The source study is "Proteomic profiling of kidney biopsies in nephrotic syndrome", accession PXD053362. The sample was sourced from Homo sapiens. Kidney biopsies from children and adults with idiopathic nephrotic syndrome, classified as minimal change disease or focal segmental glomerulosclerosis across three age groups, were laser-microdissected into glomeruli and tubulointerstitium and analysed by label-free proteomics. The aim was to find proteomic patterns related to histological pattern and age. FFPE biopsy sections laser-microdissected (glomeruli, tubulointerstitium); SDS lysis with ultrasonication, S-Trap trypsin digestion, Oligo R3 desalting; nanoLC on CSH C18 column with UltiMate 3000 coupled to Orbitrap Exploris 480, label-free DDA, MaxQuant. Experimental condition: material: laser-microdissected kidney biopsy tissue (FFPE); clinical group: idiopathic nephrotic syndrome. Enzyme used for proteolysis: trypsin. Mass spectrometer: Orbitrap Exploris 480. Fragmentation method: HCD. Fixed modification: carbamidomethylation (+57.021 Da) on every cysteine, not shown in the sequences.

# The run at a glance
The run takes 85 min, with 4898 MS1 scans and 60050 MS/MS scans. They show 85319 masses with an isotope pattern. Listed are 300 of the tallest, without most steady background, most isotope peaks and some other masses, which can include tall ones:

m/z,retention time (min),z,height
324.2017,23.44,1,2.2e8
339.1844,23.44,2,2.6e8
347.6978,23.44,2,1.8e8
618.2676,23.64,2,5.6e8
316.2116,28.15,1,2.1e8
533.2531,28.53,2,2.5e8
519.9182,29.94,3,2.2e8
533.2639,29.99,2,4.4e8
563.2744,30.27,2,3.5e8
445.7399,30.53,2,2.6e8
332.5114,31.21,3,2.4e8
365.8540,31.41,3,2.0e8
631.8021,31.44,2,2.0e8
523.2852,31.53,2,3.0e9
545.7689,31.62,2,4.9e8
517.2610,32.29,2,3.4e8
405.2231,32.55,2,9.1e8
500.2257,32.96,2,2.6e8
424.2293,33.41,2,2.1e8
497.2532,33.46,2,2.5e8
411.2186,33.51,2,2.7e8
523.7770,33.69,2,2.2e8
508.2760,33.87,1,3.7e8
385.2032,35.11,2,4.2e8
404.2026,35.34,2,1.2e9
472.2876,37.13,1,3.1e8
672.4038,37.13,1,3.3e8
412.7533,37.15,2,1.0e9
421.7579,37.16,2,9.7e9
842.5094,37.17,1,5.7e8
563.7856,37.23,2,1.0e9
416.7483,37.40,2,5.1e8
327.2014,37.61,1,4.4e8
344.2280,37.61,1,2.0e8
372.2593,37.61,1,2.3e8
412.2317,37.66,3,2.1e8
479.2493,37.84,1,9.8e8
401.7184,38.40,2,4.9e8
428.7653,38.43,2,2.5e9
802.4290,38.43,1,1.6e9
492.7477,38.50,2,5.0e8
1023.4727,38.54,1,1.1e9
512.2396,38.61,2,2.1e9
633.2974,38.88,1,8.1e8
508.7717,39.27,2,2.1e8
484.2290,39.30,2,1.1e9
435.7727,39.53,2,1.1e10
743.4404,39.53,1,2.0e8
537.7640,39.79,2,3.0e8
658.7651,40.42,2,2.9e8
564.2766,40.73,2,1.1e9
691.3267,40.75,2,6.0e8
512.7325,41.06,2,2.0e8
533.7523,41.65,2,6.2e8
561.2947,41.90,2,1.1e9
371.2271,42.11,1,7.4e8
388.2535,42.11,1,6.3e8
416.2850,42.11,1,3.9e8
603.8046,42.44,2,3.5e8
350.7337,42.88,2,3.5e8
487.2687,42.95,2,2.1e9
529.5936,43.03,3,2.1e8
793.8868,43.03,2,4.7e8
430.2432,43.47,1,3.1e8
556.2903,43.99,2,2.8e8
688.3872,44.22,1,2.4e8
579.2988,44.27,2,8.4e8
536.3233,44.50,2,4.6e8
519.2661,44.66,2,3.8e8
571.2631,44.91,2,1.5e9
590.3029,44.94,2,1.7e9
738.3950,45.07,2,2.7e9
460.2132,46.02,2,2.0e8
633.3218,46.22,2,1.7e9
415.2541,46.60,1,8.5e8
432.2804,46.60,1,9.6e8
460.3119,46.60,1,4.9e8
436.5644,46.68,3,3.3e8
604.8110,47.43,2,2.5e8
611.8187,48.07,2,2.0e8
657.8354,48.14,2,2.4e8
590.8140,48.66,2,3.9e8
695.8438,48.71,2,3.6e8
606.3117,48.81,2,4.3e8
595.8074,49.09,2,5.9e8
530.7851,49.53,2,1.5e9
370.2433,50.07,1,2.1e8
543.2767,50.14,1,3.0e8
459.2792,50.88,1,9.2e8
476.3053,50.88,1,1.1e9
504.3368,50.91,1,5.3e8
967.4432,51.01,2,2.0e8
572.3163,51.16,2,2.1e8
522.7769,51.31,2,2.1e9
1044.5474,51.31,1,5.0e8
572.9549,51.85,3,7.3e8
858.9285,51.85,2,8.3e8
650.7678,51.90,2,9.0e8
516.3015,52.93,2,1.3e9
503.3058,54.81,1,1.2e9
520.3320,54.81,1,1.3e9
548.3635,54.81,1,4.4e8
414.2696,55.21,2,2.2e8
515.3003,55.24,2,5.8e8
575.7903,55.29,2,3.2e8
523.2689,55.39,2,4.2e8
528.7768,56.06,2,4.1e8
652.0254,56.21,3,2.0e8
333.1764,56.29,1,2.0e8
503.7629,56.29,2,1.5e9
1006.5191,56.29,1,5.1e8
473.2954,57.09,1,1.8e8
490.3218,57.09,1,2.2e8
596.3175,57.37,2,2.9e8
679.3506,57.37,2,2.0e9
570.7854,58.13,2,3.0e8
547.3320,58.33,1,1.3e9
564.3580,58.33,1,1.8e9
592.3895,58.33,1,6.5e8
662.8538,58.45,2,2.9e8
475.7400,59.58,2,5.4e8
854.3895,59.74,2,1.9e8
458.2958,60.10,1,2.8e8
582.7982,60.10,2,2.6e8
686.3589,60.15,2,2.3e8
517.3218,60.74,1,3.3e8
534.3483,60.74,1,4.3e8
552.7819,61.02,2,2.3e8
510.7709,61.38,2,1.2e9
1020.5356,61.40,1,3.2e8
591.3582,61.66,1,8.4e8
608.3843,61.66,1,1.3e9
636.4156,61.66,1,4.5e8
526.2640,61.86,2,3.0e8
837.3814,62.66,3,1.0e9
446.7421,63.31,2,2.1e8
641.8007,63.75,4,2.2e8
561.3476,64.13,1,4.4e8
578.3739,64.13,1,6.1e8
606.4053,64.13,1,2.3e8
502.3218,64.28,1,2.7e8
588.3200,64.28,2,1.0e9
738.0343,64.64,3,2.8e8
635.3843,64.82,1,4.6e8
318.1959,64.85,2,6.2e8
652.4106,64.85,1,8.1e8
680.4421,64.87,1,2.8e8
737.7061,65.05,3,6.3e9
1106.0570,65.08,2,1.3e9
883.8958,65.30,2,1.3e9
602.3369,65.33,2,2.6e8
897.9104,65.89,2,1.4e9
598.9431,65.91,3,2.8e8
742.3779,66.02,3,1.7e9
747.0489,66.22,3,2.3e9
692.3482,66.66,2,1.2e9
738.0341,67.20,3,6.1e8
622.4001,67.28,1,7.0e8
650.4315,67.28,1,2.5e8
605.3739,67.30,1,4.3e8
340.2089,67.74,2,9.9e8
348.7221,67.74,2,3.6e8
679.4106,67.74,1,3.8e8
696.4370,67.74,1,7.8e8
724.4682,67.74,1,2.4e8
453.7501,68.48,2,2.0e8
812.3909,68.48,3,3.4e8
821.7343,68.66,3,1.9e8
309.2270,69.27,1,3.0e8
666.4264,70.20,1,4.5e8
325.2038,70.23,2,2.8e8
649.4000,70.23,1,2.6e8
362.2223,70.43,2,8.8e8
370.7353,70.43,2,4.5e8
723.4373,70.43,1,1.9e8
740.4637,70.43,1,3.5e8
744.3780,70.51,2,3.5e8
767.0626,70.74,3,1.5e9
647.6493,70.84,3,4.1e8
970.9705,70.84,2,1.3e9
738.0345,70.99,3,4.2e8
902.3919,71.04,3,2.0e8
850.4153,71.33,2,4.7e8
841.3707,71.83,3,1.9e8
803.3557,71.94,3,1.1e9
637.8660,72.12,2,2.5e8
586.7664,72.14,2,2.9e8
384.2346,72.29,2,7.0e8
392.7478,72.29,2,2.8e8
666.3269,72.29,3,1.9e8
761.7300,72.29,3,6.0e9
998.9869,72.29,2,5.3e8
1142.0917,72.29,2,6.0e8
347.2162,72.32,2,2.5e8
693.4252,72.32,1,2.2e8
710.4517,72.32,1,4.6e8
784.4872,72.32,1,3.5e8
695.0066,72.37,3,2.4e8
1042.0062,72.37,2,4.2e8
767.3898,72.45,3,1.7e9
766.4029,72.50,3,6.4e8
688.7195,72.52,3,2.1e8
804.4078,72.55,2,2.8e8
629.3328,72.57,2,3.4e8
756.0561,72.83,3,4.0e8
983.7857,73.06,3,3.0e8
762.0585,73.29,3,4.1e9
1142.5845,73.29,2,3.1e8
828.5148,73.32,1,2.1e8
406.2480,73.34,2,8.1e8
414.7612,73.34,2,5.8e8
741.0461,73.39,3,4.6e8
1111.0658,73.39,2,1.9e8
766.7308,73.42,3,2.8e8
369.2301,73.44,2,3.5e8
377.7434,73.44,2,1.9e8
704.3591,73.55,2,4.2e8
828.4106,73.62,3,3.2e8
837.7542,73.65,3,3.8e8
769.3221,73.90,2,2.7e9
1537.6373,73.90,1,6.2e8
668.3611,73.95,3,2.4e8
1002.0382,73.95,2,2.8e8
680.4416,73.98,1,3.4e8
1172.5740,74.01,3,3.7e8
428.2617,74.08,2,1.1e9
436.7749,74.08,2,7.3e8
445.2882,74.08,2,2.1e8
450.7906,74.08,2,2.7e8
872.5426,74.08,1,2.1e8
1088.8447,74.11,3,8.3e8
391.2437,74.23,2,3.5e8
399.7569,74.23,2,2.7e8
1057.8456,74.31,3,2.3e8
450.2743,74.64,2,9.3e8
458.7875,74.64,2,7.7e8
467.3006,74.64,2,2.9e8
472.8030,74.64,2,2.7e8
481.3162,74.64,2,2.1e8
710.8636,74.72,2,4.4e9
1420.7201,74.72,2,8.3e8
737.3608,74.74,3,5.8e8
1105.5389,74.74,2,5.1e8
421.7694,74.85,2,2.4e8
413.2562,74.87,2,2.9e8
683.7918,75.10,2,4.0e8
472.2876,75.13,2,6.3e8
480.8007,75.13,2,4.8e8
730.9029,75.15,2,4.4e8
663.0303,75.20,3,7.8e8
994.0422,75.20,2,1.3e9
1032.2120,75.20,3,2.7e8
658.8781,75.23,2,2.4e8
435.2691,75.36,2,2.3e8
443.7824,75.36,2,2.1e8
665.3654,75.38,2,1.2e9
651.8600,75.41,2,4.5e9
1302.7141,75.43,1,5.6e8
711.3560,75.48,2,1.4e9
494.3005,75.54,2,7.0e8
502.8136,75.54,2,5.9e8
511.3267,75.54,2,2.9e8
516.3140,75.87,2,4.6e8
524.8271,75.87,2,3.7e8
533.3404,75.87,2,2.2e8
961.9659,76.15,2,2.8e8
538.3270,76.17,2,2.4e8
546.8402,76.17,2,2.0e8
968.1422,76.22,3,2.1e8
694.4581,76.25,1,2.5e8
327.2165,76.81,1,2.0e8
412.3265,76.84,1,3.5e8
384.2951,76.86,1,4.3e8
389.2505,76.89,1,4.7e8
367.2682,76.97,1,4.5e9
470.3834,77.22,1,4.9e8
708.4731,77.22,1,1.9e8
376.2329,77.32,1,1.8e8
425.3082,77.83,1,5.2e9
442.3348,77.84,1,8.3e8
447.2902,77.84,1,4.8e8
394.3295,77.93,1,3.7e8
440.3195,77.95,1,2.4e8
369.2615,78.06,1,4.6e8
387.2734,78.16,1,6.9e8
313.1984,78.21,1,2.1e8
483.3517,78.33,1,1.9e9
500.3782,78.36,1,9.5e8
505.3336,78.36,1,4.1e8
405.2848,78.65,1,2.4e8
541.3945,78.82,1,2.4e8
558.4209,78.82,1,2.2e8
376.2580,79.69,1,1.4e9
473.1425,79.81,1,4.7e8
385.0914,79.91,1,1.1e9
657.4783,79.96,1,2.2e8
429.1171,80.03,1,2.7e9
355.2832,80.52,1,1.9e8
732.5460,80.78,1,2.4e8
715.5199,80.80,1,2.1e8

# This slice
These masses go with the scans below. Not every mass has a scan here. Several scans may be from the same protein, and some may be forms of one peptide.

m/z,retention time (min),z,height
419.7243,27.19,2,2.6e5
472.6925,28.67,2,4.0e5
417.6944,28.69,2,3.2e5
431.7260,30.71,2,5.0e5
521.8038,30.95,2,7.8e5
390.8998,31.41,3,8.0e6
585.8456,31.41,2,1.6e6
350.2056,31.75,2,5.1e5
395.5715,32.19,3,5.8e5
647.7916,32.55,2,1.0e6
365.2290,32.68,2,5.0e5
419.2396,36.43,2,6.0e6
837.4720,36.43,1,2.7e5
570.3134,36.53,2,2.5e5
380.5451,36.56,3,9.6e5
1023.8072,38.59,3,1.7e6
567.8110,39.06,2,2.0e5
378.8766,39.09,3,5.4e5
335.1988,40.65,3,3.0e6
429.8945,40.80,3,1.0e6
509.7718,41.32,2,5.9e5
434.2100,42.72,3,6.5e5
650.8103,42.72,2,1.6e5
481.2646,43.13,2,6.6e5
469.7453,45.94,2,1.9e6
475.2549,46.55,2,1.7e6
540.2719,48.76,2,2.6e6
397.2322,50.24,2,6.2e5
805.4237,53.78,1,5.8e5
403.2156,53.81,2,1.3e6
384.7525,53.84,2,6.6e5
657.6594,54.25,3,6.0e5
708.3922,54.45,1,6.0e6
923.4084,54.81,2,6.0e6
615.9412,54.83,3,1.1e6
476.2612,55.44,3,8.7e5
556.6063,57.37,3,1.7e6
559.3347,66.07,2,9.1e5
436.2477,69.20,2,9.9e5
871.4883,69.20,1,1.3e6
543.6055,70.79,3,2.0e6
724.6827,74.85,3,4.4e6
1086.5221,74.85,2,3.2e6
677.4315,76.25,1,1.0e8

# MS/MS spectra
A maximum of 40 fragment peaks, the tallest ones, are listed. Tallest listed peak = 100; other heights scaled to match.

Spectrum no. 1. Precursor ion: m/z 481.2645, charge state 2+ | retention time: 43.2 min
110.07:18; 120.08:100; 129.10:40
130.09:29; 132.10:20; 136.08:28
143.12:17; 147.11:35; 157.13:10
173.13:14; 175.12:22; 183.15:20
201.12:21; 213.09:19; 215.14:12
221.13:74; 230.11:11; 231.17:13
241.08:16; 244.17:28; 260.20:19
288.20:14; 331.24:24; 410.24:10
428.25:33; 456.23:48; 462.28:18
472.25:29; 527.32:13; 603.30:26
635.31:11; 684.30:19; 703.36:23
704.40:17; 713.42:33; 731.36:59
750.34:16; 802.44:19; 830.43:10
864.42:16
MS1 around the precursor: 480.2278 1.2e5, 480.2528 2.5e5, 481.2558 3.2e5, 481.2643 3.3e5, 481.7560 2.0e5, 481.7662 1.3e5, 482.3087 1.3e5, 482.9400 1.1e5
Fragment annotation:
m/z 132.10: y1
m/z 231.17: y2
m/z 456.23: b4
m/z 603.30: b5
m/z 731.36: b6
m/z 830.43: b7
m/z 703.36: a6
m/z 802.44: a7
m/z 120.08: immonium F
Candidates:
- RGQNFQVL, probability 0.95
From: Protein-glutamine gamma-glutamyltransferase E (TGM3, Q08188)

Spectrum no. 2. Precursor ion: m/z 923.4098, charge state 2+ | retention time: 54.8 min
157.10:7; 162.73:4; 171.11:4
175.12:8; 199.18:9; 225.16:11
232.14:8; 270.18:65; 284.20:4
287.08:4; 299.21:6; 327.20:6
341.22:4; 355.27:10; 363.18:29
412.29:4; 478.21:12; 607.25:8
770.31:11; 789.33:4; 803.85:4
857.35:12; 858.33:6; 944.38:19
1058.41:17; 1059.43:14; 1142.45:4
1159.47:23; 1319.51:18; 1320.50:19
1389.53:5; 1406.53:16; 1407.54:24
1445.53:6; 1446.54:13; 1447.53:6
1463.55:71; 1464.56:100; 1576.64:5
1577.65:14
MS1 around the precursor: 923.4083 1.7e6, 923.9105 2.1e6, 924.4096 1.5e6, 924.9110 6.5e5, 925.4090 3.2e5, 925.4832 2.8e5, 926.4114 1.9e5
Fragment annotation:
m/z 175.12: y1
m/z 232.14: y2
m/z 363.18: y3
m/z 478.21: y4
m/z 607.25: y5
m/z 770.31: y6
m/z 857.35: y7
m/z 944.38: y8
m/z 1058.41: y9
m/z 1159.47: y10
m/z 1406.53: y12
m/z 1463.55: y13
m/z 1576.64: y14
m/z 157.10: b2
m/z 270.18: b3
m/z 1142.45: y10-NH3
m/z 1445.53: y13-H2O
m/z 171.11: internal GL
m/z 284.20: internal GLI
m/z 341.22: internal GLIG
m/z 1407.54: y12 13C
m/z 1464.56: y13 13C
Candidates:
- VGLIGSCTNSSYEDMGR, probability 0.99
From: Aconitate hydratase, mitochondrial (ACO2, Q99798)

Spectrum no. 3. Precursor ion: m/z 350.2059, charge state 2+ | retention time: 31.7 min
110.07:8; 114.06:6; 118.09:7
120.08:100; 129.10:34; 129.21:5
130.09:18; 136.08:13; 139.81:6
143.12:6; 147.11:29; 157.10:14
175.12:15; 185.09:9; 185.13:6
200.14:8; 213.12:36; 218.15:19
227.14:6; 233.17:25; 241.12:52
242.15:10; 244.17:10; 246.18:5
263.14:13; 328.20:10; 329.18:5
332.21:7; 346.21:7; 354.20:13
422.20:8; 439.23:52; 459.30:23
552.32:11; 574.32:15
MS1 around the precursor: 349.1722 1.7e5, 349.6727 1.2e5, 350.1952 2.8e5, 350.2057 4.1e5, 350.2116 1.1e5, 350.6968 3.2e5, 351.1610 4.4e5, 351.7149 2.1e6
Fragment annotation: nothing assigned
Candidates: no confident match

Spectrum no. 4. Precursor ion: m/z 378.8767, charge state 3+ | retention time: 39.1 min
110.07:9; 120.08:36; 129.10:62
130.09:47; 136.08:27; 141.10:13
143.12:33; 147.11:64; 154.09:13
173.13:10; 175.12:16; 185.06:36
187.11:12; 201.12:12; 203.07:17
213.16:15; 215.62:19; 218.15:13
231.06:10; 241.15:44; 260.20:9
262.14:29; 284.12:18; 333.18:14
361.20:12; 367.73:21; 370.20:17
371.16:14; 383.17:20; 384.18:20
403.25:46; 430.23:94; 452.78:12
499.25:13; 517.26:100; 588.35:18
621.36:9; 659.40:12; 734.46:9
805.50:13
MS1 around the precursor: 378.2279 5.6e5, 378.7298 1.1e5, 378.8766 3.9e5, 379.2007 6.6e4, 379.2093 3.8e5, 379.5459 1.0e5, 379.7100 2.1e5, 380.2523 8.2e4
Fragment annotation:
m/z 147.11: y1
m/z 218.15: y2
m/z 621.36: y5
m/z 734.46: y6
m/z 367.73: y6 2+
m/z 805.50: y7
m/z 403.25: y7 2+
m/z 452.78: y8 2+
m/z 231.06: b2
m/z 129.10: y1-H2O
m/z 130.09: y1-NH3
m/z 201.12: y2-NH3
m/z 203.07: a2
m/z 120.08: immonium F
Candidates:
- DDVALK[+14.0157]NFAK, probability 0.85
From: Ferritin heavy chain (FTH1, P02794)

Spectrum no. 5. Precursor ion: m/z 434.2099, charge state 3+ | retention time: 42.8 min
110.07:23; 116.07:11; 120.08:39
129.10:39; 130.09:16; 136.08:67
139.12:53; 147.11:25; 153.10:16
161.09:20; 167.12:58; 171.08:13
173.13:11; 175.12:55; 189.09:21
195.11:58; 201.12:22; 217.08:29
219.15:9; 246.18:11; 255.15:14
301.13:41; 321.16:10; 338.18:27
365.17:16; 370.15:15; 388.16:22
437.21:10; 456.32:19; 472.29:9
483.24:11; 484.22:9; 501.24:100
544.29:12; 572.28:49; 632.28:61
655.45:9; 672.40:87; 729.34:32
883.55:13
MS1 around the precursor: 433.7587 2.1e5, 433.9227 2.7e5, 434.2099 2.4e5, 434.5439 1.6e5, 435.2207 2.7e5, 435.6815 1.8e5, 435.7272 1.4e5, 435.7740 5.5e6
Fragment annotation:
m/z 175.12: y1
m/z 338.18: y2
m/z 632.28: y4
m/z 729.34: y5
m/z 365.17: y5 2+
m/z 301.13: b2
m/z 388.16: b3
m/z 501.24: b4
m/z 572.28: b5
m/z 321.16: y2-NH3
m/z 370.15: b3-H2O
m/z 483.24: b4-H2O
m/z 544.29: a5
m/z 173.13: internal SL-CO
m/z 201.12: internal SL
m/z 110.07: immonium H
m/z 136.08: immonium Y
Candidates:
- YHSLAPMYYR, probability 0.99
From: Ras-related protein Rab-5C (RAB5C, P51148) (or a close relative)

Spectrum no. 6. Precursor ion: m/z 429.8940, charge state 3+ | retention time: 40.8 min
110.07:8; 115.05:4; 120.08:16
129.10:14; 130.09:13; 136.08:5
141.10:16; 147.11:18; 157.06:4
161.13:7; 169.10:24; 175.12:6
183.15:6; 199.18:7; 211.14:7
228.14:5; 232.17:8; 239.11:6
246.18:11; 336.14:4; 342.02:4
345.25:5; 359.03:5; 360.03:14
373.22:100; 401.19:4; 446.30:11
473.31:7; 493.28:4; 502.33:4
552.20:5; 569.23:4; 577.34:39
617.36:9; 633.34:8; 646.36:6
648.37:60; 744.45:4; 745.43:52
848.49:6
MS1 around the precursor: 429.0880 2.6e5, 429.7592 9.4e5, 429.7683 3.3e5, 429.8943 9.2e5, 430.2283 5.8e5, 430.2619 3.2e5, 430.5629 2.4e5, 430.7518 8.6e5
Fragment annotation:
m/z 147.11: y1
m/z 246.18: y2
m/z 473.31: y4
m/z 848.49: y7
m/z 493.28: y8 2+
m/z 569.23: b5
m/z 129.10: y1-H2O
m/z 130.09: y1-NH3
m/z 552.20: b5-NH3
m/z 110.07: immonium H
m/z 120.08: immonium F
Candidates:
- SNTHEFVNLVK, probability 0.99
From: Vacuolar protein sorting-associated protein 26A (VPS26A, O75436)

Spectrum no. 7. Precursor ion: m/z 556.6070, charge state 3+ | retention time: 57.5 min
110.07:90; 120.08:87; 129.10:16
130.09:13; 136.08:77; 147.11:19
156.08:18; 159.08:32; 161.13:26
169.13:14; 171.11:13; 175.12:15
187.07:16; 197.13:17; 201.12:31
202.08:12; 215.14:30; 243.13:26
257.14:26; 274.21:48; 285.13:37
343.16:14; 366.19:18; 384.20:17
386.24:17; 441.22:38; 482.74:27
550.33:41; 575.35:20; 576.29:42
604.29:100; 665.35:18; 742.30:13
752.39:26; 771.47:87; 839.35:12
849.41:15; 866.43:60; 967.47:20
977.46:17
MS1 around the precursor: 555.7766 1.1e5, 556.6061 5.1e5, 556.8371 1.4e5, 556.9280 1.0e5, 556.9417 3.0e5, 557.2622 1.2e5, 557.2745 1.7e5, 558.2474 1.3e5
Fragment annotation:
m/z 147.11: y1
m/z 550.33: y4
m/z 665.35: y5
m/z 752.39: y6
m/z 866.43: y7
m/z 967.47: y8
m/z 285.13: b2
m/z 384.20: b3
m/z 441.22: b4
m/z 604.29: b5
m/z 129.10: y1-H2O
m/z 130.09: y1-NH3
m/z 366.19: b3-H2O
m/z 257.14: a2
m/z 576.29: a5
m/z 202.08: internal NS
m/z 110.07: immonium H
m/z 120.08: immonium F
m/z 136.08: immonium Y
Candidates:
- HFVGYPTNSDFE[+14.0157]LK, probability 0.45
From: Prostaglandin reductase 1 (PTGR1, Q14914), if the peptide is right

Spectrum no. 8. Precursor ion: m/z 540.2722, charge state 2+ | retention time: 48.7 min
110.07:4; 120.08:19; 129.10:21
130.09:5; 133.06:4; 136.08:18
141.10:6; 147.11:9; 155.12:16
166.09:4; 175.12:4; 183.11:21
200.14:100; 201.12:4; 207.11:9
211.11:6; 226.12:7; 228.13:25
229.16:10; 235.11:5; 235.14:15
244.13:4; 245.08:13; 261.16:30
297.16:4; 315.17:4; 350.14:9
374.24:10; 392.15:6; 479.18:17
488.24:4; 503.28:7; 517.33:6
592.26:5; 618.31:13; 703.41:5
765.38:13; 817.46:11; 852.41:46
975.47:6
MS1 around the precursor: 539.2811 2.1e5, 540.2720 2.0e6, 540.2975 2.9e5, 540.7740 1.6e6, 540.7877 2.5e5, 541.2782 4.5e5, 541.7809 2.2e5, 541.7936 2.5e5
Fragment annotation:
m/z 147.11: y1
m/z 261.16: y2
m/z 374.24: y3
m/z 503.28: y4
m/z 618.31: y5
m/z 765.38: y6
m/z 852.41: y7
m/z 228.13: b2
m/z 315.17: b3
m/z 129.10: y1-H2O
m/z 130.09: y1-NH3
m/z 244.13: y2-NH3
m/z 211.11: b2-NH3
m/z 297.16: b3-H2O
m/z 200.14: a2
m/z 183.11: internal LS-H2O
m/z 201.12: internal LS
m/z 207.11: internal SF-CO
m/z 235.11: internal SF
m/z 245.08: internal DE
m/z 350.14: internal SFD
m/z 392.15: internal FDE
m/z 479.18: internal SFDE
m/z 120.08: immonium F
Candidates:
- NLSFDEINK, probability 0.99
From: Alcohol dehydrogenase class-3 (ADH5, P11766)

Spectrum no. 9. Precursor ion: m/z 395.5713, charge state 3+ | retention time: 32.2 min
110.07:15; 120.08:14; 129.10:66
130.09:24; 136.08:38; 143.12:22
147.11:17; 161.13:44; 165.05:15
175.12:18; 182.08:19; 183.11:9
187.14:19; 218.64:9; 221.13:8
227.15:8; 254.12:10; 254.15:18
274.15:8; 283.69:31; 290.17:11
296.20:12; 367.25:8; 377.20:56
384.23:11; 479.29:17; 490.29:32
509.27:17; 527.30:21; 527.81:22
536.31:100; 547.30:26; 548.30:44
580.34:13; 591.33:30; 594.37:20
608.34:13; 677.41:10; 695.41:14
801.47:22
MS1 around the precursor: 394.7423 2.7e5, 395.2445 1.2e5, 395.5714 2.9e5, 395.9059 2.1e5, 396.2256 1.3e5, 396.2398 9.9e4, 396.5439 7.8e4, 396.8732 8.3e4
Fragment annotation:
m/z 147.11: y1
m/z 290.17: y2
m/z 377.20: y3
m/z 490.29: y4
m/z 591.33: y5
m/z 801.47: y7
m/z 479.29: y8 2+
m/z 536.31: y9 2+
m/z 384.23: b3
m/z 594.37: b5
m/z 695.41: b6
m/z 129.10: y1-H2O
m/z 130.09: y1-NH3
m/z 527.30: y9-H2O 2+
m/z 527.81: y9-NH3 2+
m/z 677.41: b6-H2O
Candidates:
- LNRPLTLSE[+14.0157]K, probability 0.90
From: Aconitate hydratase, mitochondrial (ACO2, Q99798)

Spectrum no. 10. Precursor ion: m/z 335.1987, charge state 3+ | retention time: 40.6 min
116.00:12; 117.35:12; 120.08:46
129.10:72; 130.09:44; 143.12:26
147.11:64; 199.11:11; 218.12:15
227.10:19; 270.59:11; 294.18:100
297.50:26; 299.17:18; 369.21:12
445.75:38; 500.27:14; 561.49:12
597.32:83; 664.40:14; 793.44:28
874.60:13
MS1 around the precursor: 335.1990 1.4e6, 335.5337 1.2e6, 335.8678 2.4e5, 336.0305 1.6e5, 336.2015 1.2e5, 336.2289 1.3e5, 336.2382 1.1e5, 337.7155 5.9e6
Fragment annotation:
m/z 147.11: y1
m/z 294.18: y2
m/z 500.27: b4
m/z 597.32: b5
m/z 299.17: b5 2+
m/z 129.10: y1-H2O
m/z 130.09: y1-NH3
m/z 199.11: internal EP-CO
m/z 227.10: internal EP
m/z 120.08: immonium F
Candidates:
- KIEEPLFK, probability 0.99
From: Serine/threonine-protein phosphatase 2A 56 kDa regulatory subunit alpha isoform (PPP2R5A, Q15172)

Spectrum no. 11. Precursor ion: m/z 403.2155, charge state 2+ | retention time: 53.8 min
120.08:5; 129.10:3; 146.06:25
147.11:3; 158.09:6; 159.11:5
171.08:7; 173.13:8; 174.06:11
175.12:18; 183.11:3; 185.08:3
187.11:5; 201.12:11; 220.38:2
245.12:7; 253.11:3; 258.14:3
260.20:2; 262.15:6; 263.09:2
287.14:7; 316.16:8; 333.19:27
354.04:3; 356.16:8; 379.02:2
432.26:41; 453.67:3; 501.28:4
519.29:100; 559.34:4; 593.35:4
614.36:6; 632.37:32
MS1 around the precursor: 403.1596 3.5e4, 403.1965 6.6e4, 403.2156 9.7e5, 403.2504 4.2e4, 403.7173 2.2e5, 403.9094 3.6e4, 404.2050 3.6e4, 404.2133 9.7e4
Fragment annotation:
m/z 175.12: y1
m/z 262.15: y2
m/z 333.19: y3
m/z 432.26: y4
m/z 519.29: y5
m/z 632.37: y6
m/z 174.06: b1
m/z 287.14: b2
m/z 158.09: y1-NH3
m/z 245.12: y2-NH3
m/z 316.16: y3-NH3
m/z 501.28: y5-H2O
m/z 614.36: y6-H2O
m/z 356.16: b3-H2O
m/z 146.06: a1
m/z 159.11: internal SV-CO
m/z 173.13: internal LS-CO
m/z 183.11: internal LS-H2O
m/z 187.11: internal SV
m/z 201.12: internal LS
m/z 258.14: internal SVA
Candidates:
- [+42.0106]-MLSVASR, probability 0.99
From: Cytochrome b-c1 complex subunit Rieske, mitochondrial (UQCRFS1, P47985)

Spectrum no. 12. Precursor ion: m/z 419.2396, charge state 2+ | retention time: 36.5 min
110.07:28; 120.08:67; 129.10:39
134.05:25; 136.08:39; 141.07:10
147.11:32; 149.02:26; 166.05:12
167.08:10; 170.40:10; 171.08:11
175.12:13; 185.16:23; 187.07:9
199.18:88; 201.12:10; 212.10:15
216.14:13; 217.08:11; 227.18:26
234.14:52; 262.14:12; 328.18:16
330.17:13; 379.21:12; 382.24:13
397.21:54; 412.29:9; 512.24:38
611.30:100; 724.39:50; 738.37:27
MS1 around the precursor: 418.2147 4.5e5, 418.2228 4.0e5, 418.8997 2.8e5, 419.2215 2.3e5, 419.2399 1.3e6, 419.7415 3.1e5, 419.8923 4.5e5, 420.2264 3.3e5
Fragment annotation:
m/z 147.11: y1
m/z 234.14: y2
m/z 397.21: y3
m/z 512.24: y4
m/z 611.30: y5
m/z 724.39: y6
m/z 227.18: b2
m/z 129.10: y1-H2O
m/z 216.14: y2-H2O
m/z 199.18: a2
m/z 328.18: internal LVD
m/z 136.08: immonium Y
Candidates:
- ILVDYSK, probability 0.99
From: Glucose-6-phosphate isomerase (GPI, P06744)

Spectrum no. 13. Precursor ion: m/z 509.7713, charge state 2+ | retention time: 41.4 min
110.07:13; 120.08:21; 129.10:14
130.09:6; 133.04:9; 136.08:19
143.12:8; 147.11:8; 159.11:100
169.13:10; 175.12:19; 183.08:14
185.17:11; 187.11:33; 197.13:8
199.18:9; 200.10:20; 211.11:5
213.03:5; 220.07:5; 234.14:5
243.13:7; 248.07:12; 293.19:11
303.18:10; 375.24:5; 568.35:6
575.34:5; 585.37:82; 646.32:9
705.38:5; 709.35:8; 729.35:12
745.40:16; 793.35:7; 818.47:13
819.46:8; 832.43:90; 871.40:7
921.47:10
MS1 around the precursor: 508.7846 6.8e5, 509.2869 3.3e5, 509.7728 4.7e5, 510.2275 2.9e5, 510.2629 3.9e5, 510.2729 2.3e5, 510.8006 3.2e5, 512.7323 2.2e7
Fragment annotation:
m/z 175.12: y1
m/z 375.24: y3
m/z 585.37: y5
m/z 293.19: y5 2+
m/z 745.40: y6
m/z 832.43: y7
m/z 187.11: b2
m/z 568.35: y5-NH3
m/z 159.11: a2
m/z 220.07: internal SC-CO
m/z 248.07: internal SC
m/z 133.04: immonium C(cam)
Candidates:
- SVSCPLLSR, probability 0.99
From: Epidermal growth factor receptor kinase substrate 8-like protein 2 (EPS8L2, Q9H6S3)

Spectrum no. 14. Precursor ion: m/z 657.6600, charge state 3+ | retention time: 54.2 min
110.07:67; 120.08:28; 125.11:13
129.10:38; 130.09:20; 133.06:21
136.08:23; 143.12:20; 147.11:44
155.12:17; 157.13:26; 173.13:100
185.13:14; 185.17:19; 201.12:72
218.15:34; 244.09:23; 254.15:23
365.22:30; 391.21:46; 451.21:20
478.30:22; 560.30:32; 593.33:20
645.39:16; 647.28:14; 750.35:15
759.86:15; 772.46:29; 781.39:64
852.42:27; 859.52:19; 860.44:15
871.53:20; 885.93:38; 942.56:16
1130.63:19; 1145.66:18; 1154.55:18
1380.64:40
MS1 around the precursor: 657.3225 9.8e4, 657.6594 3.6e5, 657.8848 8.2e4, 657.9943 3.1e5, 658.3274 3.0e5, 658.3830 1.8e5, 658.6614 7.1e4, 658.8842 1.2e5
Fragment annotation:
m/z 147.11: y1
m/z 218.15: y2
m/z 365.22: y3
m/z 478.30: y4
m/z 593.33: y5
m/z 781.39: y7
m/z 852.42: y8
m/z 1154.55: y11
m/z 1380.64: y13
m/z 885.93: y16 2+
m/z 201.12: b2
m/z 129.10: y1-H2O
m/z 130.09: y1-NH3
m/z 750.35: y14-H2O 2+
m/z 173.13: a2
m/z 254.15: internal PK[+27.9949]
m/z 391.21: internal PK[+27.9949]H
m/z 110.07: immonium H
m/z 120.08: immonium F
Candidates:
- LSPK[+27.9949]HPESNTAGMDIFAK, probability 0.85
From: Chloride intracellular channel protein 4 (CLIC4, Q9Y696)

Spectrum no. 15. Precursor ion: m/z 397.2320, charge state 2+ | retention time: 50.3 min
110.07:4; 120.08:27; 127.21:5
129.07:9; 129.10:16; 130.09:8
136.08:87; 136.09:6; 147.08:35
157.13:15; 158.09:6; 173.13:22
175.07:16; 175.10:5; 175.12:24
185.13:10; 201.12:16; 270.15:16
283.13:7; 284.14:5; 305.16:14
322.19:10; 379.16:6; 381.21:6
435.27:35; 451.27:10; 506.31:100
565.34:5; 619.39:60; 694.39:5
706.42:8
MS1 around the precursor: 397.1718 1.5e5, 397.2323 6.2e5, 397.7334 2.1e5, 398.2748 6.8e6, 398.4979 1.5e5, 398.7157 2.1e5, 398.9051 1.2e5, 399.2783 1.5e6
Fragment annotation:
m/z 175.12: y1
m/z 322.19: y2
m/z 435.27: y3
m/z 506.31: y4
m/z 619.39: y5
m/z 706.42: y6
m/z 175.07: b2
m/z 158.09: y1-NH3
m/z 305.16: y2-NH3
m/z 270.15: b3-H2O
m/z 147.08: a2
m/z 157.13: internal LA-CO
m/z 173.13: internal SL-CO
m/z 185.13: internal LA
m/z 201.12: internal SL
m/z 120.08: immonium F
Candidates:
- SSLALFR, probability 0.99
From: SPRY domain-containing protein 4 (SPRYD4, Q8WW59)

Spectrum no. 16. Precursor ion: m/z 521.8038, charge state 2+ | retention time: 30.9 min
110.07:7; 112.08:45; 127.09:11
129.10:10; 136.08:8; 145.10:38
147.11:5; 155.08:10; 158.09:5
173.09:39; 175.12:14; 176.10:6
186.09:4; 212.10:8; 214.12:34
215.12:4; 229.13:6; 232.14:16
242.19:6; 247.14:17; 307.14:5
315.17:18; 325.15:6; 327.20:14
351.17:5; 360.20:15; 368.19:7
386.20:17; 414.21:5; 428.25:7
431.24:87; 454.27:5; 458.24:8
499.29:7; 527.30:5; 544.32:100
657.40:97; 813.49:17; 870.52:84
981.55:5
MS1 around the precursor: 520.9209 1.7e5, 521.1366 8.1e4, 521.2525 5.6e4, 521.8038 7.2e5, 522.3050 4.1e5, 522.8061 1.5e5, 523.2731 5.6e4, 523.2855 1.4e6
Fragment annotation:
m/z 175.12: y1
m/z 232.14: y2
m/z 360.20: y3
m/z 431.24: y4
m/z 544.32: y5
m/z 657.40: y6
m/z 813.49: y7
m/z 870.52: y8
m/z 173.09: b2
m/z 386.20: b4
m/z 499.29: b5
m/z 158.09: y1-NH3
m/z 215.12: y2-NH3
m/z 414.21: y4-NH3
m/z 527.30: y5-NH3
m/z 155.08: b2-H2O
m/z 212.10: b3-H2O
m/z 368.19: b4-H2O
m/z 145.10: a2
m/z 186.09: internal QG
m/z 214.12: internal GK[+27.9949]
m/z 315.17: internal TGK[+27.9949]
m/z 327.20: internal GK[+27.9949]L
m/z 428.25: internal TGK[+27.9949]L
Candidates:
- ATGK[+27.9949]LIAQGR, probability 0.90
From: Acyl-coenzyme A thioesterase 13 (ACOT13, Q9NPJ3)

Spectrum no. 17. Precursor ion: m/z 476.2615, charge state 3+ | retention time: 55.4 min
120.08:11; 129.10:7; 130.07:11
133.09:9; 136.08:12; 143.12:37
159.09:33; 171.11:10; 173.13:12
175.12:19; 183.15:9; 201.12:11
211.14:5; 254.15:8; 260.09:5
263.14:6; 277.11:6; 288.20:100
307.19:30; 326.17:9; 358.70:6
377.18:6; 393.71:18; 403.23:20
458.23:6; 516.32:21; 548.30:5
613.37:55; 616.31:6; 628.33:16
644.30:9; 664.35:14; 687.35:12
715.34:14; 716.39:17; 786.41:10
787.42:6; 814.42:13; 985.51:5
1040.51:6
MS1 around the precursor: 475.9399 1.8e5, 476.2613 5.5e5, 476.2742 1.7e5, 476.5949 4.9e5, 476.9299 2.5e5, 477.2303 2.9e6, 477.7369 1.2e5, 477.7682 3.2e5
Fragment annotation:
m/z 175.12: y1
m/z 288.20: y2
m/z 403.23: y3
m/z 516.32: y4
m/z 613.37: y5
m/z 307.19: y5 2+
m/z 985.51: y8
m/z 664.35: y11 2+
m/z 171.11: b2
m/z 628.33: b6
m/z 814.42: b7
m/z 143.12: a2
m/z 183.15: internal PL-CO
m/z 211.14: internal PL
m/z 326.17: internal PLD
m/z 159.09: immonium W
Candidates:
- VAEK[+14.0157]EGWPLDIR, probability 0.55
- VAE[+14.0157]KEGWPLDIR, probability 0.30
Positional isomers that this scan does not fully resolve.
From: Aconitate hydratase, mitochondrial (ACO2, Q99798)

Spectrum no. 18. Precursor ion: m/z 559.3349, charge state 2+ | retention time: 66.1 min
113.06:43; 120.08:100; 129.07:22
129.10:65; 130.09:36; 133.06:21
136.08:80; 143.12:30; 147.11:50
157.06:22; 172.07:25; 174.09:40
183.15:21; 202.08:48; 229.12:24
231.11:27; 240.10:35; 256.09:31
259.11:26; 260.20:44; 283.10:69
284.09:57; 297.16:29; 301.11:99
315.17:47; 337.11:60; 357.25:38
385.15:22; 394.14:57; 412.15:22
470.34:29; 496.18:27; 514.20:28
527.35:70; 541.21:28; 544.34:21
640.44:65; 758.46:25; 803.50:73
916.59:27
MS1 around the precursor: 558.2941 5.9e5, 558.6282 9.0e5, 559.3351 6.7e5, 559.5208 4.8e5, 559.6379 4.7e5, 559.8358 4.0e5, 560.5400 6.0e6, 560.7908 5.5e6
Fragment annotation:
m/z 147.11: y1
m/z 260.20: y2
m/z 470.34: y4
m/z 527.35: y5
m/z 640.44: y6
m/z 803.50: y7
m/z 916.59: y8
m/z 202.08: b2
m/z 315.17: b3
m/z 129.10: y1-H2O
m/z 130.09: y1-NH3
m/z 297.16: b3-H2O
m/z 174.09: a2
m/z 136.08: immonium Y
Candidates:
- NSLYLGPILK, probability 0.99
From: Short-chain specific acyl-CoA dehydrogenase, mitochondrial (ACADS, P16219)

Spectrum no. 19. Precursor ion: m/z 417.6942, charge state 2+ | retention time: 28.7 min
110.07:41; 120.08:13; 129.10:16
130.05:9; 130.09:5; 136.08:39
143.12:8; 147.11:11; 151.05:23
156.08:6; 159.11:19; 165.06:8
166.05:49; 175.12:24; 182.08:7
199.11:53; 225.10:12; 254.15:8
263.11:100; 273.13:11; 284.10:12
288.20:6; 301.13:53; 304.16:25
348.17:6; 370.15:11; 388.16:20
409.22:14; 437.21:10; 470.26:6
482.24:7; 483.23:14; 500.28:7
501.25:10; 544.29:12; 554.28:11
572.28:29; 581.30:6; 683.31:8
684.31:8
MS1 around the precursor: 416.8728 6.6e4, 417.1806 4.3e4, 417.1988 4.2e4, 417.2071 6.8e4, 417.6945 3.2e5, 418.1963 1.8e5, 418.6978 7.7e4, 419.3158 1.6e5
Relative to scan 5, this peptide measures about 466.23 Da lighter. The peaks in common include scan 5's b2, b3, b4 and b5. Moved by the same mass: scan 5's y4 to 166.05 (y1 here), y5 to 263.11 (y2 here).
Fragment annotation:
m/z 166.05: y1
m/z 263.11: y2
m/z 301.13: b2
m/z 388.16: b3
m/z 501.25: b4
m/z 572.28: b5
m/z 199.11: y2-CH4SO
m/z 470.26: y5-CH4SO
m/z 370.15: b3-H2O
m/z 483.23: b4-H2O
m/z 554.28: b5-H2O
m/z 273.13: a2
m/z 544.29: a5
m/z 225.10: internal HS
m/z 409.22: internal HSLA
m/z 110.07: immonium H
m/z 136.08: immonium Y
Candidates:
- YHSLAPM[+15.9949], probability 0.98
From: Ras-related protein Rab-5C (RAB5C, P51148) (or a close relative)

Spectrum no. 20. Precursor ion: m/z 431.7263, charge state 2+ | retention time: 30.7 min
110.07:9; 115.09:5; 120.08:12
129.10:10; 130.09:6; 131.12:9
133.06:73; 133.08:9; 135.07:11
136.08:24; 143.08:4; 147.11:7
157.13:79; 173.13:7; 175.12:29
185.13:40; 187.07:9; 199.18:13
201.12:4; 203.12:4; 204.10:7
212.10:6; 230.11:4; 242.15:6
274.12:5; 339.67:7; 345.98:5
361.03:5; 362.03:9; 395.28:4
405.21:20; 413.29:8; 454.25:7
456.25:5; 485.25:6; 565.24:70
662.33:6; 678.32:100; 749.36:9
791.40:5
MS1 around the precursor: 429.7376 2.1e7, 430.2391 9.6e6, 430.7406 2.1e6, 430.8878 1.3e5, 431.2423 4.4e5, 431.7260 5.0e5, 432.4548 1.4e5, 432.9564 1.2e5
Fragment annotation:
m/z 175.12: y1
m/z 405.21: y3
m/z 565.24: y4
m/z 678.32: y5
m/z 339.67: y5 2+
m/z 791.40: y6
m/z 185.13: b2
m/z 157.13: a2
m/z 274.12: internal LC
Candidates:
- ALLCTER, probability 0.98
From: Acyl-coenzyme A thioesterase 13 (ACOT13, Q9NPJ3)

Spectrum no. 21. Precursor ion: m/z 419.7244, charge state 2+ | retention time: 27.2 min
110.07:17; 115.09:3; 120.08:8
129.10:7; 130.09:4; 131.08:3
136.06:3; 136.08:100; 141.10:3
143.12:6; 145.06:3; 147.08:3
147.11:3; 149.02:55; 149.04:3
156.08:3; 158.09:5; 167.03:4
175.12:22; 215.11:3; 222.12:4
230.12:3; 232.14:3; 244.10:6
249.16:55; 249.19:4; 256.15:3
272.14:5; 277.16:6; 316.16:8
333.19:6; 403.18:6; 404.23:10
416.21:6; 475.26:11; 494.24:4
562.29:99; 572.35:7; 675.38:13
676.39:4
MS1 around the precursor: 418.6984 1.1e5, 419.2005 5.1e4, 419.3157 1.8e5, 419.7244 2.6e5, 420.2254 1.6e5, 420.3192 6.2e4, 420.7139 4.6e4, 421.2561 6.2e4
Fragment annotation:
m/z 175.12: y1
m/z 232.14: y2
m/z 333.19: y3
m/z 404.23: y4
m/z 475.26: y5
m/z 562.29: y6
m/z 675.38: y7
m/z 277.16: b2
m/z 158.09: y1-NH3
m/z 215.11: y2-NH3
m/z 316.16: y3-NH3
m/z 249.16: a2
m/z 230.12: internal SAA
m/z 136.08: immonium Y
Candidates:
- YLSAATGR, probability 0.99
From: Protein FMC1 homolog (FMC1, Q96HJ9)

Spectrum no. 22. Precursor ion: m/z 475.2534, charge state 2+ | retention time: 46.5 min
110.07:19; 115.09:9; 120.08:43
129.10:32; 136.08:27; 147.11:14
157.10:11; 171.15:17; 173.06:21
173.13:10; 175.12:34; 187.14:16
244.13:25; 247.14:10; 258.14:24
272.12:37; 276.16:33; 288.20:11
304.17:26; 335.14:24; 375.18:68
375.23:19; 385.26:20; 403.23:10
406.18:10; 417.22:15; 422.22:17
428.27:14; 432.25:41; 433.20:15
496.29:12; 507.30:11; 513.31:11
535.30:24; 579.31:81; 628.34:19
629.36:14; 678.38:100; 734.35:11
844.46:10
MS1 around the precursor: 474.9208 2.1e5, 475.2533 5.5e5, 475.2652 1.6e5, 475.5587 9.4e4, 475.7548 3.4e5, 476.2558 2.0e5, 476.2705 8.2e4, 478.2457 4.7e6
Fragment annotation:
m/z 147.11: y1
m/z 276.16: y2
m/z 432.25: y4
m/z 579.31: y5
m/z 678.38: y6
m/z 173.06: b2
m/z 272.12: b3
m/z 129.10: y1-H2O
m/z 258.14: y2-H2O
m/z 244.13: a3
m/z 157.10: internal GV
m/z 247.14: internal VF
m/z 304.17: internal VFG
m/z 403.23: internal GVVF
m/z 120.08: immonium F
Candidates:
- DGVVFGVEK, probability 0.99
From: Proteasome subunit alpha type-3 (PSMA3, P25788)

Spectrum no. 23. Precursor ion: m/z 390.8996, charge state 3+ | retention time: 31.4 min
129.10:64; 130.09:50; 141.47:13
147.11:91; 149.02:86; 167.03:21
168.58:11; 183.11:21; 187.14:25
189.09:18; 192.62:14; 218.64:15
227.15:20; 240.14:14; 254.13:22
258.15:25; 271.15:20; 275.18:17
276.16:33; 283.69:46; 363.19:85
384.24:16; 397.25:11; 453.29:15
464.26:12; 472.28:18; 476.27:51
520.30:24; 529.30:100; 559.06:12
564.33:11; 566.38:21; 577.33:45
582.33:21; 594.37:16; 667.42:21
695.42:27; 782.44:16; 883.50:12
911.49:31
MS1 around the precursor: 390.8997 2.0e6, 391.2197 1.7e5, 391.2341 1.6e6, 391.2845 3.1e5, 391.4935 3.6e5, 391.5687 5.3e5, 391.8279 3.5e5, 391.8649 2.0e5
Compared with scan 9, the neutral mass is about 14.02 Da lighter. Shared peaks include that scan's b3, b5, b6 and y1. Moved by the same mass, divided by the ion's charge: that scan's y2 to 276.16, y3 to 363.19, y4 to 476.27, y8 2+ to 472.28, y9 2+ to 529.30.
Fragment annotation:
m/z 147.11: y1
m/z 276.16: y2
m/z 363.19: y3
m/z 476.27: y4
m/z 472.28: y8 2+
m/z 529.30: y9 2+
m/z 384.24: b3
m/z 192.62: b3 2+
m/z 594.37: b5
m/z 695.42: b6
m/z 129.10: y1-H2O
m/z 130.09: y1-NH3
m/z 258.15: y2-H2O
m/z 520.30: y9-H2O 2+
m/z 464.26: b4-NH3
m/z 566.38: a5
m/z 667.42: a6
m/z 271.15: internal NR
Candidates:
- LNRPLTLSEK, probability 0.99
From: Aconitate hydratase, mitochondrial (ACO2, Q99798)

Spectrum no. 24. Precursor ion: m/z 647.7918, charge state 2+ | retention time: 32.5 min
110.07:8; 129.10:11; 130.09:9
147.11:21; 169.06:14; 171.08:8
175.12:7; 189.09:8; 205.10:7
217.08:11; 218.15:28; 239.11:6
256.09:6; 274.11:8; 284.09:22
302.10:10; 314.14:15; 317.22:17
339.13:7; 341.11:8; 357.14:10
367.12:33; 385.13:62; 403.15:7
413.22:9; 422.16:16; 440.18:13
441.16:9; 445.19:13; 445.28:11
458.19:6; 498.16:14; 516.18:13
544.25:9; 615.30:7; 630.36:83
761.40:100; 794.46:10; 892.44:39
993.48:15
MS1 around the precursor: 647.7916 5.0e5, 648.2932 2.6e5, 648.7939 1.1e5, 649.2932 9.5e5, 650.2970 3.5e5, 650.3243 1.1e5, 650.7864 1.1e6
Fragment annotation:
m/z 147.11: y1
m/z 218.15: y2
m/z 317.22: y3
m/z 445.28: y4
m/z 630.36: y6
m/z 761.40: y7
m/z 892.44: y8
m/z 993.48: y9
m/z 302.10: b3
m/z 403.15: b4
m/z 129.10: y1-H2O
m/z 130.09: y1-NH3
m/z 169.06: b2-H2O
m/z 284.09: b3-H2O
m/z 385.13: b4-H2O
m/z 516.18: b5-H2O
m/z 274.11: a3
m/z 189.09: internal DT-CO
m/z 217.08: internal DT
m/z 314.14: internal GQQ
m/z 413.22: internal GQQV
m/z 445.19: internal MGQQ
Candidates:
- EGDTMMGQQVAK, probability 0.99
From: Prostaglandin reductase 1 (PTGR1, Q14914)

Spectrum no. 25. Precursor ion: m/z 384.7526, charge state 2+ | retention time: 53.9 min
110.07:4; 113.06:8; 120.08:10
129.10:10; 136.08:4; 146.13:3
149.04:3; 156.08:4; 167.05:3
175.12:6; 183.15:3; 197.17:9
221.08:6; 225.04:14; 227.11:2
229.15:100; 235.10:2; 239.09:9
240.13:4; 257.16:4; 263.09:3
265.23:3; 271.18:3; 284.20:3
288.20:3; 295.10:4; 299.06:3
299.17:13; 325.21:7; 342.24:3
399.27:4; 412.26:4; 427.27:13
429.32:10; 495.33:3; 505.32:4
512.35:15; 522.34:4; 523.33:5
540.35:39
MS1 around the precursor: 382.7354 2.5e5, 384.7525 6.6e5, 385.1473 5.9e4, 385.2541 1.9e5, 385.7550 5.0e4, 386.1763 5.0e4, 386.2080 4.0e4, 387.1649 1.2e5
Fragment annotation:
m/z 229.15: y2
m/z 342.24: y3
m/z 257.16: b2
m/z 427.27: b4
m/z 540.35: b5
m/z 240.13: b2-NH3
m/z 522.34: b5-H2O
m/z 523.33: b5-NH3
m/z 399.27: a4
m/z 512.35: a5
m/z 284.20: internal GLL
m/z 299.17: internal QGL
m/z 412.26: internal QGLL
Candidates:
- KQGLLPL, probability 0.75
From: Aconitate hydratase, mitochondrial (ACO2, Q99798), if the peptide is right

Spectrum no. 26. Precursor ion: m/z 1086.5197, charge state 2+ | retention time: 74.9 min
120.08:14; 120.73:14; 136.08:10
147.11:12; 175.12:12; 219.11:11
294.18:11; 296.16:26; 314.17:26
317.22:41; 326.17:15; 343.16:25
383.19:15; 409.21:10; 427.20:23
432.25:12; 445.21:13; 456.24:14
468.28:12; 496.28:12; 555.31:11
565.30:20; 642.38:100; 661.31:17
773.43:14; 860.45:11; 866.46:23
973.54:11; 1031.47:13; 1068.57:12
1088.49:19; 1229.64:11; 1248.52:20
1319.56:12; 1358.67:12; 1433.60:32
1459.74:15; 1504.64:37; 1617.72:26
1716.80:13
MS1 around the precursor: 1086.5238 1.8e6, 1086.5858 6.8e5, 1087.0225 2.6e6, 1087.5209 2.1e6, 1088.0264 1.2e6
Fragment annotation:
m/z 175.12: y1
m/z 661.31: y5
m/z 1031.47: y8
m/z 1088.49: y9
m/z 1248.52: y10
m/z 1319.56: y11
m/z 1433.60: y12
m/z 1504.64: y13
m/z 1617.72: y14
m/z 1716.80: y15
m/z 343.16: b4
m/z 456.24: b5
m/z 555.31: b6
Candidates:
- DLGGIVLANACGPCIGQWDR, probability 0.99
From: Aconitate hydratase, mitochondrial (ACO2, Q99798)

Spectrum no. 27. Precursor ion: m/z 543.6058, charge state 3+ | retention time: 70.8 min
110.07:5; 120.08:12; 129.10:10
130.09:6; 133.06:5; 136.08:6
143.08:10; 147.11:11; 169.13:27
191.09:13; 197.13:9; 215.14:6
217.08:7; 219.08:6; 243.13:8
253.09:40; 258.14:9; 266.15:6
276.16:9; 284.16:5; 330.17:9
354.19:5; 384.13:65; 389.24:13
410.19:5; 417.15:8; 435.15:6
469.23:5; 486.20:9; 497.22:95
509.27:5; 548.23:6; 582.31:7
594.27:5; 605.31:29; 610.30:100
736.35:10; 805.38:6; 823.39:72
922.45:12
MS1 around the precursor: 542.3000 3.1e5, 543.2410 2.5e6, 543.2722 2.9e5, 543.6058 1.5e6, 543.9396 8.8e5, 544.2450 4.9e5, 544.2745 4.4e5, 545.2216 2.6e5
Fragment annotation:
m/z 147.11: y1
m/z 276.16: y2
m/z 389.24: y3
m/z 605.31: y5
m/z 736.35: y6
m/z 823.39: y7
m/z 922.45: y8
m/z 253.09: b2
m/z 384.13: b3
m/z 497.22: b4
m/z 610.30: b5
m/z 354.19: b6 2+
m/z 129.10: y1-H2O
m/z 130.09: y1-NH3
m/z 258.14: y2-H2O
m/z 805.38: y7-H2O
m/z 469.23: a4
m/z 582.31: a5
m/z 169.13: internal PV-CO
m/z 191.09: internal SM-CO
m/z 197.13: internal PV
m/z 215.14: internal EL-CO
m/z 217.08: internal SE
m/z 219.08: internal SM
m/z 243.13: internal EL
m/z 266.15: internal PVS-H2O
m/z 284.16: internal PVS
m/z 330.17: internal SEL
m/z 435.15: internal SMSE
m/z 110.07: immonium H
Candidates:
- DHMLIPVSMSELEK, probability 0.99
From: N(G),N(G)-dimethylarginine dimethylaminohydrolase 1 (DDAH1, O94760)

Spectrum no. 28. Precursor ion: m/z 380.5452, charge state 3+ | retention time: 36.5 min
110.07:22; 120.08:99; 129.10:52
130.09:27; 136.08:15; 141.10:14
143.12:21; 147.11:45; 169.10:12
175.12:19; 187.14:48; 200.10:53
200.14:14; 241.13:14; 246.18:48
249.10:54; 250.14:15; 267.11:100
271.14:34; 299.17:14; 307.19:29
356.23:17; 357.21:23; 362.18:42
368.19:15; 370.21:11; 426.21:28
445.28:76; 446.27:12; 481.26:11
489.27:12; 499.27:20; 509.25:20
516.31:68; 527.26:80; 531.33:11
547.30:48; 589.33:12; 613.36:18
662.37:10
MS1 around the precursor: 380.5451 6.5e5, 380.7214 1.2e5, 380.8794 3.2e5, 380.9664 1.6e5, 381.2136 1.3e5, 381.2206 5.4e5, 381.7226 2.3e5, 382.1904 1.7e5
Fragment annotation:
m/z 147.11: y1
m/z 246.18: y2
m/z 445.28: y4
m/z 516.31: y5
m/z 613.36: y6
m/z 307.19: y6 2+
m/z 267.11: b2
m/z 527.26: b4
m/z 129.10: y1-H2O
m/z 130.09: y1-NH3
m/z 356.23: y3-H2O
m/z 357.21: y3-NH3
m/z 249.10: b2-H2O
m/z 362.18: b3-H2O
m/z 509.25: b4-H2O
m/z 499.27: a4
m/z 141.10: internal PA-CO
m/z 169.10: internal PA
m/z 200.10: internal AQ
m/z 271.14: internal AAQ
m/z 299.17: internal AQV
m/z 368.19: internal PAAQ
m/z 370.21: internal AAQV
m/z 110.07: immonium H
m/z 120.08: immonium F
Candidates:
- EHLFPAAQVK, probability 0.99
From: Short-chain specific acyl-CoA dehydrogenase, mitochondrial (ACADS, P16219)

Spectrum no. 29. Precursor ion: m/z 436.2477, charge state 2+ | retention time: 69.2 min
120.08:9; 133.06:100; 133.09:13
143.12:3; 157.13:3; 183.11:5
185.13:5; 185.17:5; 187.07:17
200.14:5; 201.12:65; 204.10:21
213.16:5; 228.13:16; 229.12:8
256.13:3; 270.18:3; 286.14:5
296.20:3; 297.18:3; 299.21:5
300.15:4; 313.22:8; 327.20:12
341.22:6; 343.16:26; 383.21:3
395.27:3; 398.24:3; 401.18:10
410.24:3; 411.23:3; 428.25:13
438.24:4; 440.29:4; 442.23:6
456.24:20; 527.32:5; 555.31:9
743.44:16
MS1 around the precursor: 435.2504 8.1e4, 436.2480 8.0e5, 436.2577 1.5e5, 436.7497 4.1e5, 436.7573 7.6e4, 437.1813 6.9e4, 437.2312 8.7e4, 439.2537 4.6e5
Relative to scan 26, the neutral mass is about 1300.54 Da lighter. Recurring here: scan 26's b4, b5 and b6. Moved by the same mass: scan 26's y12 to 133.06 (y1 here), y13 to 204.10 (y2 here).
Fragment annotation:
m/z 133.06: y1
m/z 204.10: y2
m/z 229.12: b2
m/z 286.14: b3
m/z 343.16: b4
m/z 456.24: b5
m/z 555.31: b6
m/z 187.07: y2-NH3
m/z 300.15: y3-NH3
m/z 398.24: y4-H2O
m/z 438.24: b5-H2O
m/z 201.12: a2
m/z 428.25: a5
m/z 527.32: a6
m/z 157.13: internal LA-CO
m/z 185.13: internal LA
m/z 185.17: internal IV-CO
m/z 213.16: internal IV
m/z 228.13: internal LGG
m/z 270.18: internal GIV
m/z 327.20: internal GGIV
m/z 341.22: internal LGGI
Candidates:
- DLGGIVLAN, probability 0.99
From: Aconitate hydratase, mitochondrial (ACO2, Q99798)

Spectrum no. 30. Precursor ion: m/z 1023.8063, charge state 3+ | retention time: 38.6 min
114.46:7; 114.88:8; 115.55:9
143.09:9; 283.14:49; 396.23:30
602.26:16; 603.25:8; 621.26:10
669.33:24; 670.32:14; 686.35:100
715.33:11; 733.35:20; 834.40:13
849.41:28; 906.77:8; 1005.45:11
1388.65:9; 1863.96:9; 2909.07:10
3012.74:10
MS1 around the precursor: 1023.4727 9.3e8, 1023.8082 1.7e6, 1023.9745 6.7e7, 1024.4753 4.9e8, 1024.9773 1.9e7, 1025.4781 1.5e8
Fragment annotation: nothing assigned
Candidates: unknown

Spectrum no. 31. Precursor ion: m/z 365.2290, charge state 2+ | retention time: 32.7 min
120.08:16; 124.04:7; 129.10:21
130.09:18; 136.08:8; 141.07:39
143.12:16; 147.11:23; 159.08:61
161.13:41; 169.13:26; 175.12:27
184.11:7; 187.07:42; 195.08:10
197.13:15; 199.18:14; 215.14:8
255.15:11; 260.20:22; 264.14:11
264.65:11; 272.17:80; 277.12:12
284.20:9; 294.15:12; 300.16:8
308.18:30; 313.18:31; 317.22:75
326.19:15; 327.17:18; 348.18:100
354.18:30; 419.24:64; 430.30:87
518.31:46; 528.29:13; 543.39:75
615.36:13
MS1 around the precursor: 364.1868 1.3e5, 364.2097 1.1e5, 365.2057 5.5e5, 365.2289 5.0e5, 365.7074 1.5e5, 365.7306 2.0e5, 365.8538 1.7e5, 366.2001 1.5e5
Fragment annotation:
m/z 147.11: y1
m/z 317.22: y3
m/z 430.30: y4
m/z 543.39: y5
m/z 187.07: b2
m/z 300.16: b3
m/z 129.10: y1-H2O
m/z 130.09: y1-NH3
m/z 159.08: a2
m/z 284.20: internal LLG
Candidates:
- ADILLGK, probability 0.85
From: MAM and LDL-receptor class A domain-containing protein 1 (MALRD1, Q5VYJ5)

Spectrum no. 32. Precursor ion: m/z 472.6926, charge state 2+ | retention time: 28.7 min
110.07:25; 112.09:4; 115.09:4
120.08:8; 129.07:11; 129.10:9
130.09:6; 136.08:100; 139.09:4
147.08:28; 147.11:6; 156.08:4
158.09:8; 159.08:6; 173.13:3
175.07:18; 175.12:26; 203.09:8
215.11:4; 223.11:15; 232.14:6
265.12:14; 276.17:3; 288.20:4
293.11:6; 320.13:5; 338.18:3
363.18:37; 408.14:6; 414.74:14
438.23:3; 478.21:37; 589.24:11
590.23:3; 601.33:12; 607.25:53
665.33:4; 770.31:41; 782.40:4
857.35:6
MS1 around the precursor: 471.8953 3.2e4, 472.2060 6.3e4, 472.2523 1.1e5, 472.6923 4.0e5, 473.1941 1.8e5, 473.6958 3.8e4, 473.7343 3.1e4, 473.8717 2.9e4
Against scan 2, the neutral mass is about 901.43 Da lighter. The peaks in common include that scan's y1, y2, y3, y4, y5, y6 and y7.
Fragment annotation:
m/z 175.12: y1
m/z 232.14: y2
m/z 363.18: y3
m/z 478.21: y4
m/z 607.25: y5
m/z 770.31: y6
m/z 857.35: y7
m/z 175.07: b2
m/z 158.09: y1-NH3
m/z 215.11: y2-NH3
m/z 589.24: y5-H2O
m/z 320.13: b3-H2O
m/z 147.08: a2
m/z 265.12: internal YE-CO
m/z 293.11: internal YE
m/z 112.09: immonium R-NH3
m/z 136.08: immonium Y
Candidates:
- SSYEDMGR, probability 0.99
From: Aconitate hydratase, mitochondrial (ACO2, Q99798)

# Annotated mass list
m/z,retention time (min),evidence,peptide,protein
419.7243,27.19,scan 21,YLSAATGR,FMC1
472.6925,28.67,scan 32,SSYEDMGR,ACO2
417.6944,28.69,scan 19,YHSLAPM[+15.9949],RAB5C (or a close relative)
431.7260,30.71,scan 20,ALLCTER,ACOT13
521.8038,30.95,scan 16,ATGK[+27.9949]LIAQGR,ACOT13
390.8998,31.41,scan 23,LNRPLTLSEK,ACO2
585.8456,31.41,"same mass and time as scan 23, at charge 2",LNRPLTLSEK,ACO2
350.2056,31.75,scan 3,unknown,-
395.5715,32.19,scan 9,LNRPLTLSE[+14.0157]K,ACO2
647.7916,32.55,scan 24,EGDTMMGQQVAK,PTGR1
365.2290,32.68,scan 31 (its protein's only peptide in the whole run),ADILLGK,MALRD1 (rests on one peptide)
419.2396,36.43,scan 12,ILVDYSK,GPI
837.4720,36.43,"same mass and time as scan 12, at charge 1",ILVDYSK,GPI
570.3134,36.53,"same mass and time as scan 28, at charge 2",EHLFPAAQVK,ACADS
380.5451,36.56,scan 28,EHLFPAAQVK,ACADS
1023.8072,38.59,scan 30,unknown,-
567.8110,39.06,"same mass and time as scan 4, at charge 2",DDVALK[+14.0157]NFAK,FTH1
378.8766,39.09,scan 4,DDVALK[+14.0157]NFAK,FTH1
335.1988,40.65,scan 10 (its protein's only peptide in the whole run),KIEEPLFK,PPP2R5A (rests on one peptide)
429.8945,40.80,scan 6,SNTHEFVNLVK,VPS26A
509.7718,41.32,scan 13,SVSCPLLSR,EPS8L2
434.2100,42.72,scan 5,YHSLAPMYYR,RAB5C (or a close relative)
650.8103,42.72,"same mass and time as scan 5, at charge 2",YHSLAPMYYR,RAB5C (or a close relative)
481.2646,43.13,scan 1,RGQNFQVL,TGM3
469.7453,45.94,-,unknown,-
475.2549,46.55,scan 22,DGVVFGVEK,PSMA3
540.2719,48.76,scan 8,NLSFDEINK,ADH5
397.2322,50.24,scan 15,SSLALFR,SPRYD4
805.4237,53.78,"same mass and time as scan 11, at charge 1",[+42.0106]-MLSVASR,UQCRFS1
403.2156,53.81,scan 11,[+42.0106]-MLSVASR,UQCRFS1
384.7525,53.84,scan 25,KQGLLPL (uncertain),"ACO2, if the peptide is right"
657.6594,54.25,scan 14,LSPK[+27.9949]HPESNTAGMDIFAK,CLIC4
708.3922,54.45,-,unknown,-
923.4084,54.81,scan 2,VGLIGSCTNSSYEDMGR,ACO2
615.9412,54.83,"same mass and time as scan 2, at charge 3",VGLIGSCTNSSYEDMGR,ACO2
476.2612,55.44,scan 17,VAEK[+14.0157]EGWPLDIR (site uncertain),ACO2
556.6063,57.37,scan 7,HFVGYPTNSDFE[+14.0157]LK (only a guess),"PTGR1, if the peptide is right"
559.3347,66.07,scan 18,NSLYLGPILK,ACADS
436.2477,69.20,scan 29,DLGGIVLAN,ACO2
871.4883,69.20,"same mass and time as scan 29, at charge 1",DLGGIVLAN,ACO2
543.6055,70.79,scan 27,DHMLIPVSMSELEK,DDAH1
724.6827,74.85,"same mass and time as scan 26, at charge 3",DLGGIVLANACGPCIGQWDR,ACO2
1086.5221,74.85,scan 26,DLGGIVLANACGPCIGQWDR,ACO2
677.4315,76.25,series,"probably a PEG-type polymer or detergent, in a series 44.026 Da apart in neutral mass",-

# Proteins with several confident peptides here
- Scans 2, 9, 17, 23, 26, 29 and 32: 6 peptides of Aconitate hydratase, mitochondrial (ACO2, Q99798). These scans cover residues 59-68, 367-395 and 438-457 of its 780 residues. Scan 25 may belong here too.
- Scans 5 and 19: 2 peptides of Ras-related protein Rab-5C (RAB5C, P51148). These scans cover residues 83-92 of its 216 residues. Each could also come from a close relative.
- Scans 16 and 20: 2 peptides of Acyl-coenzyme A thioesterase 13 (ACOT13, Q9NPJ3). These scans cover residues 71-77 and 124-133 of its 140 residues.
- Scans 18 and 28: 2 peptides of Short-chain specific acyl-CoA dehydrogenase, mitochondrial (ACADS, P16219). These scans cover residues 63-72 and 120-129 of its 412 residues.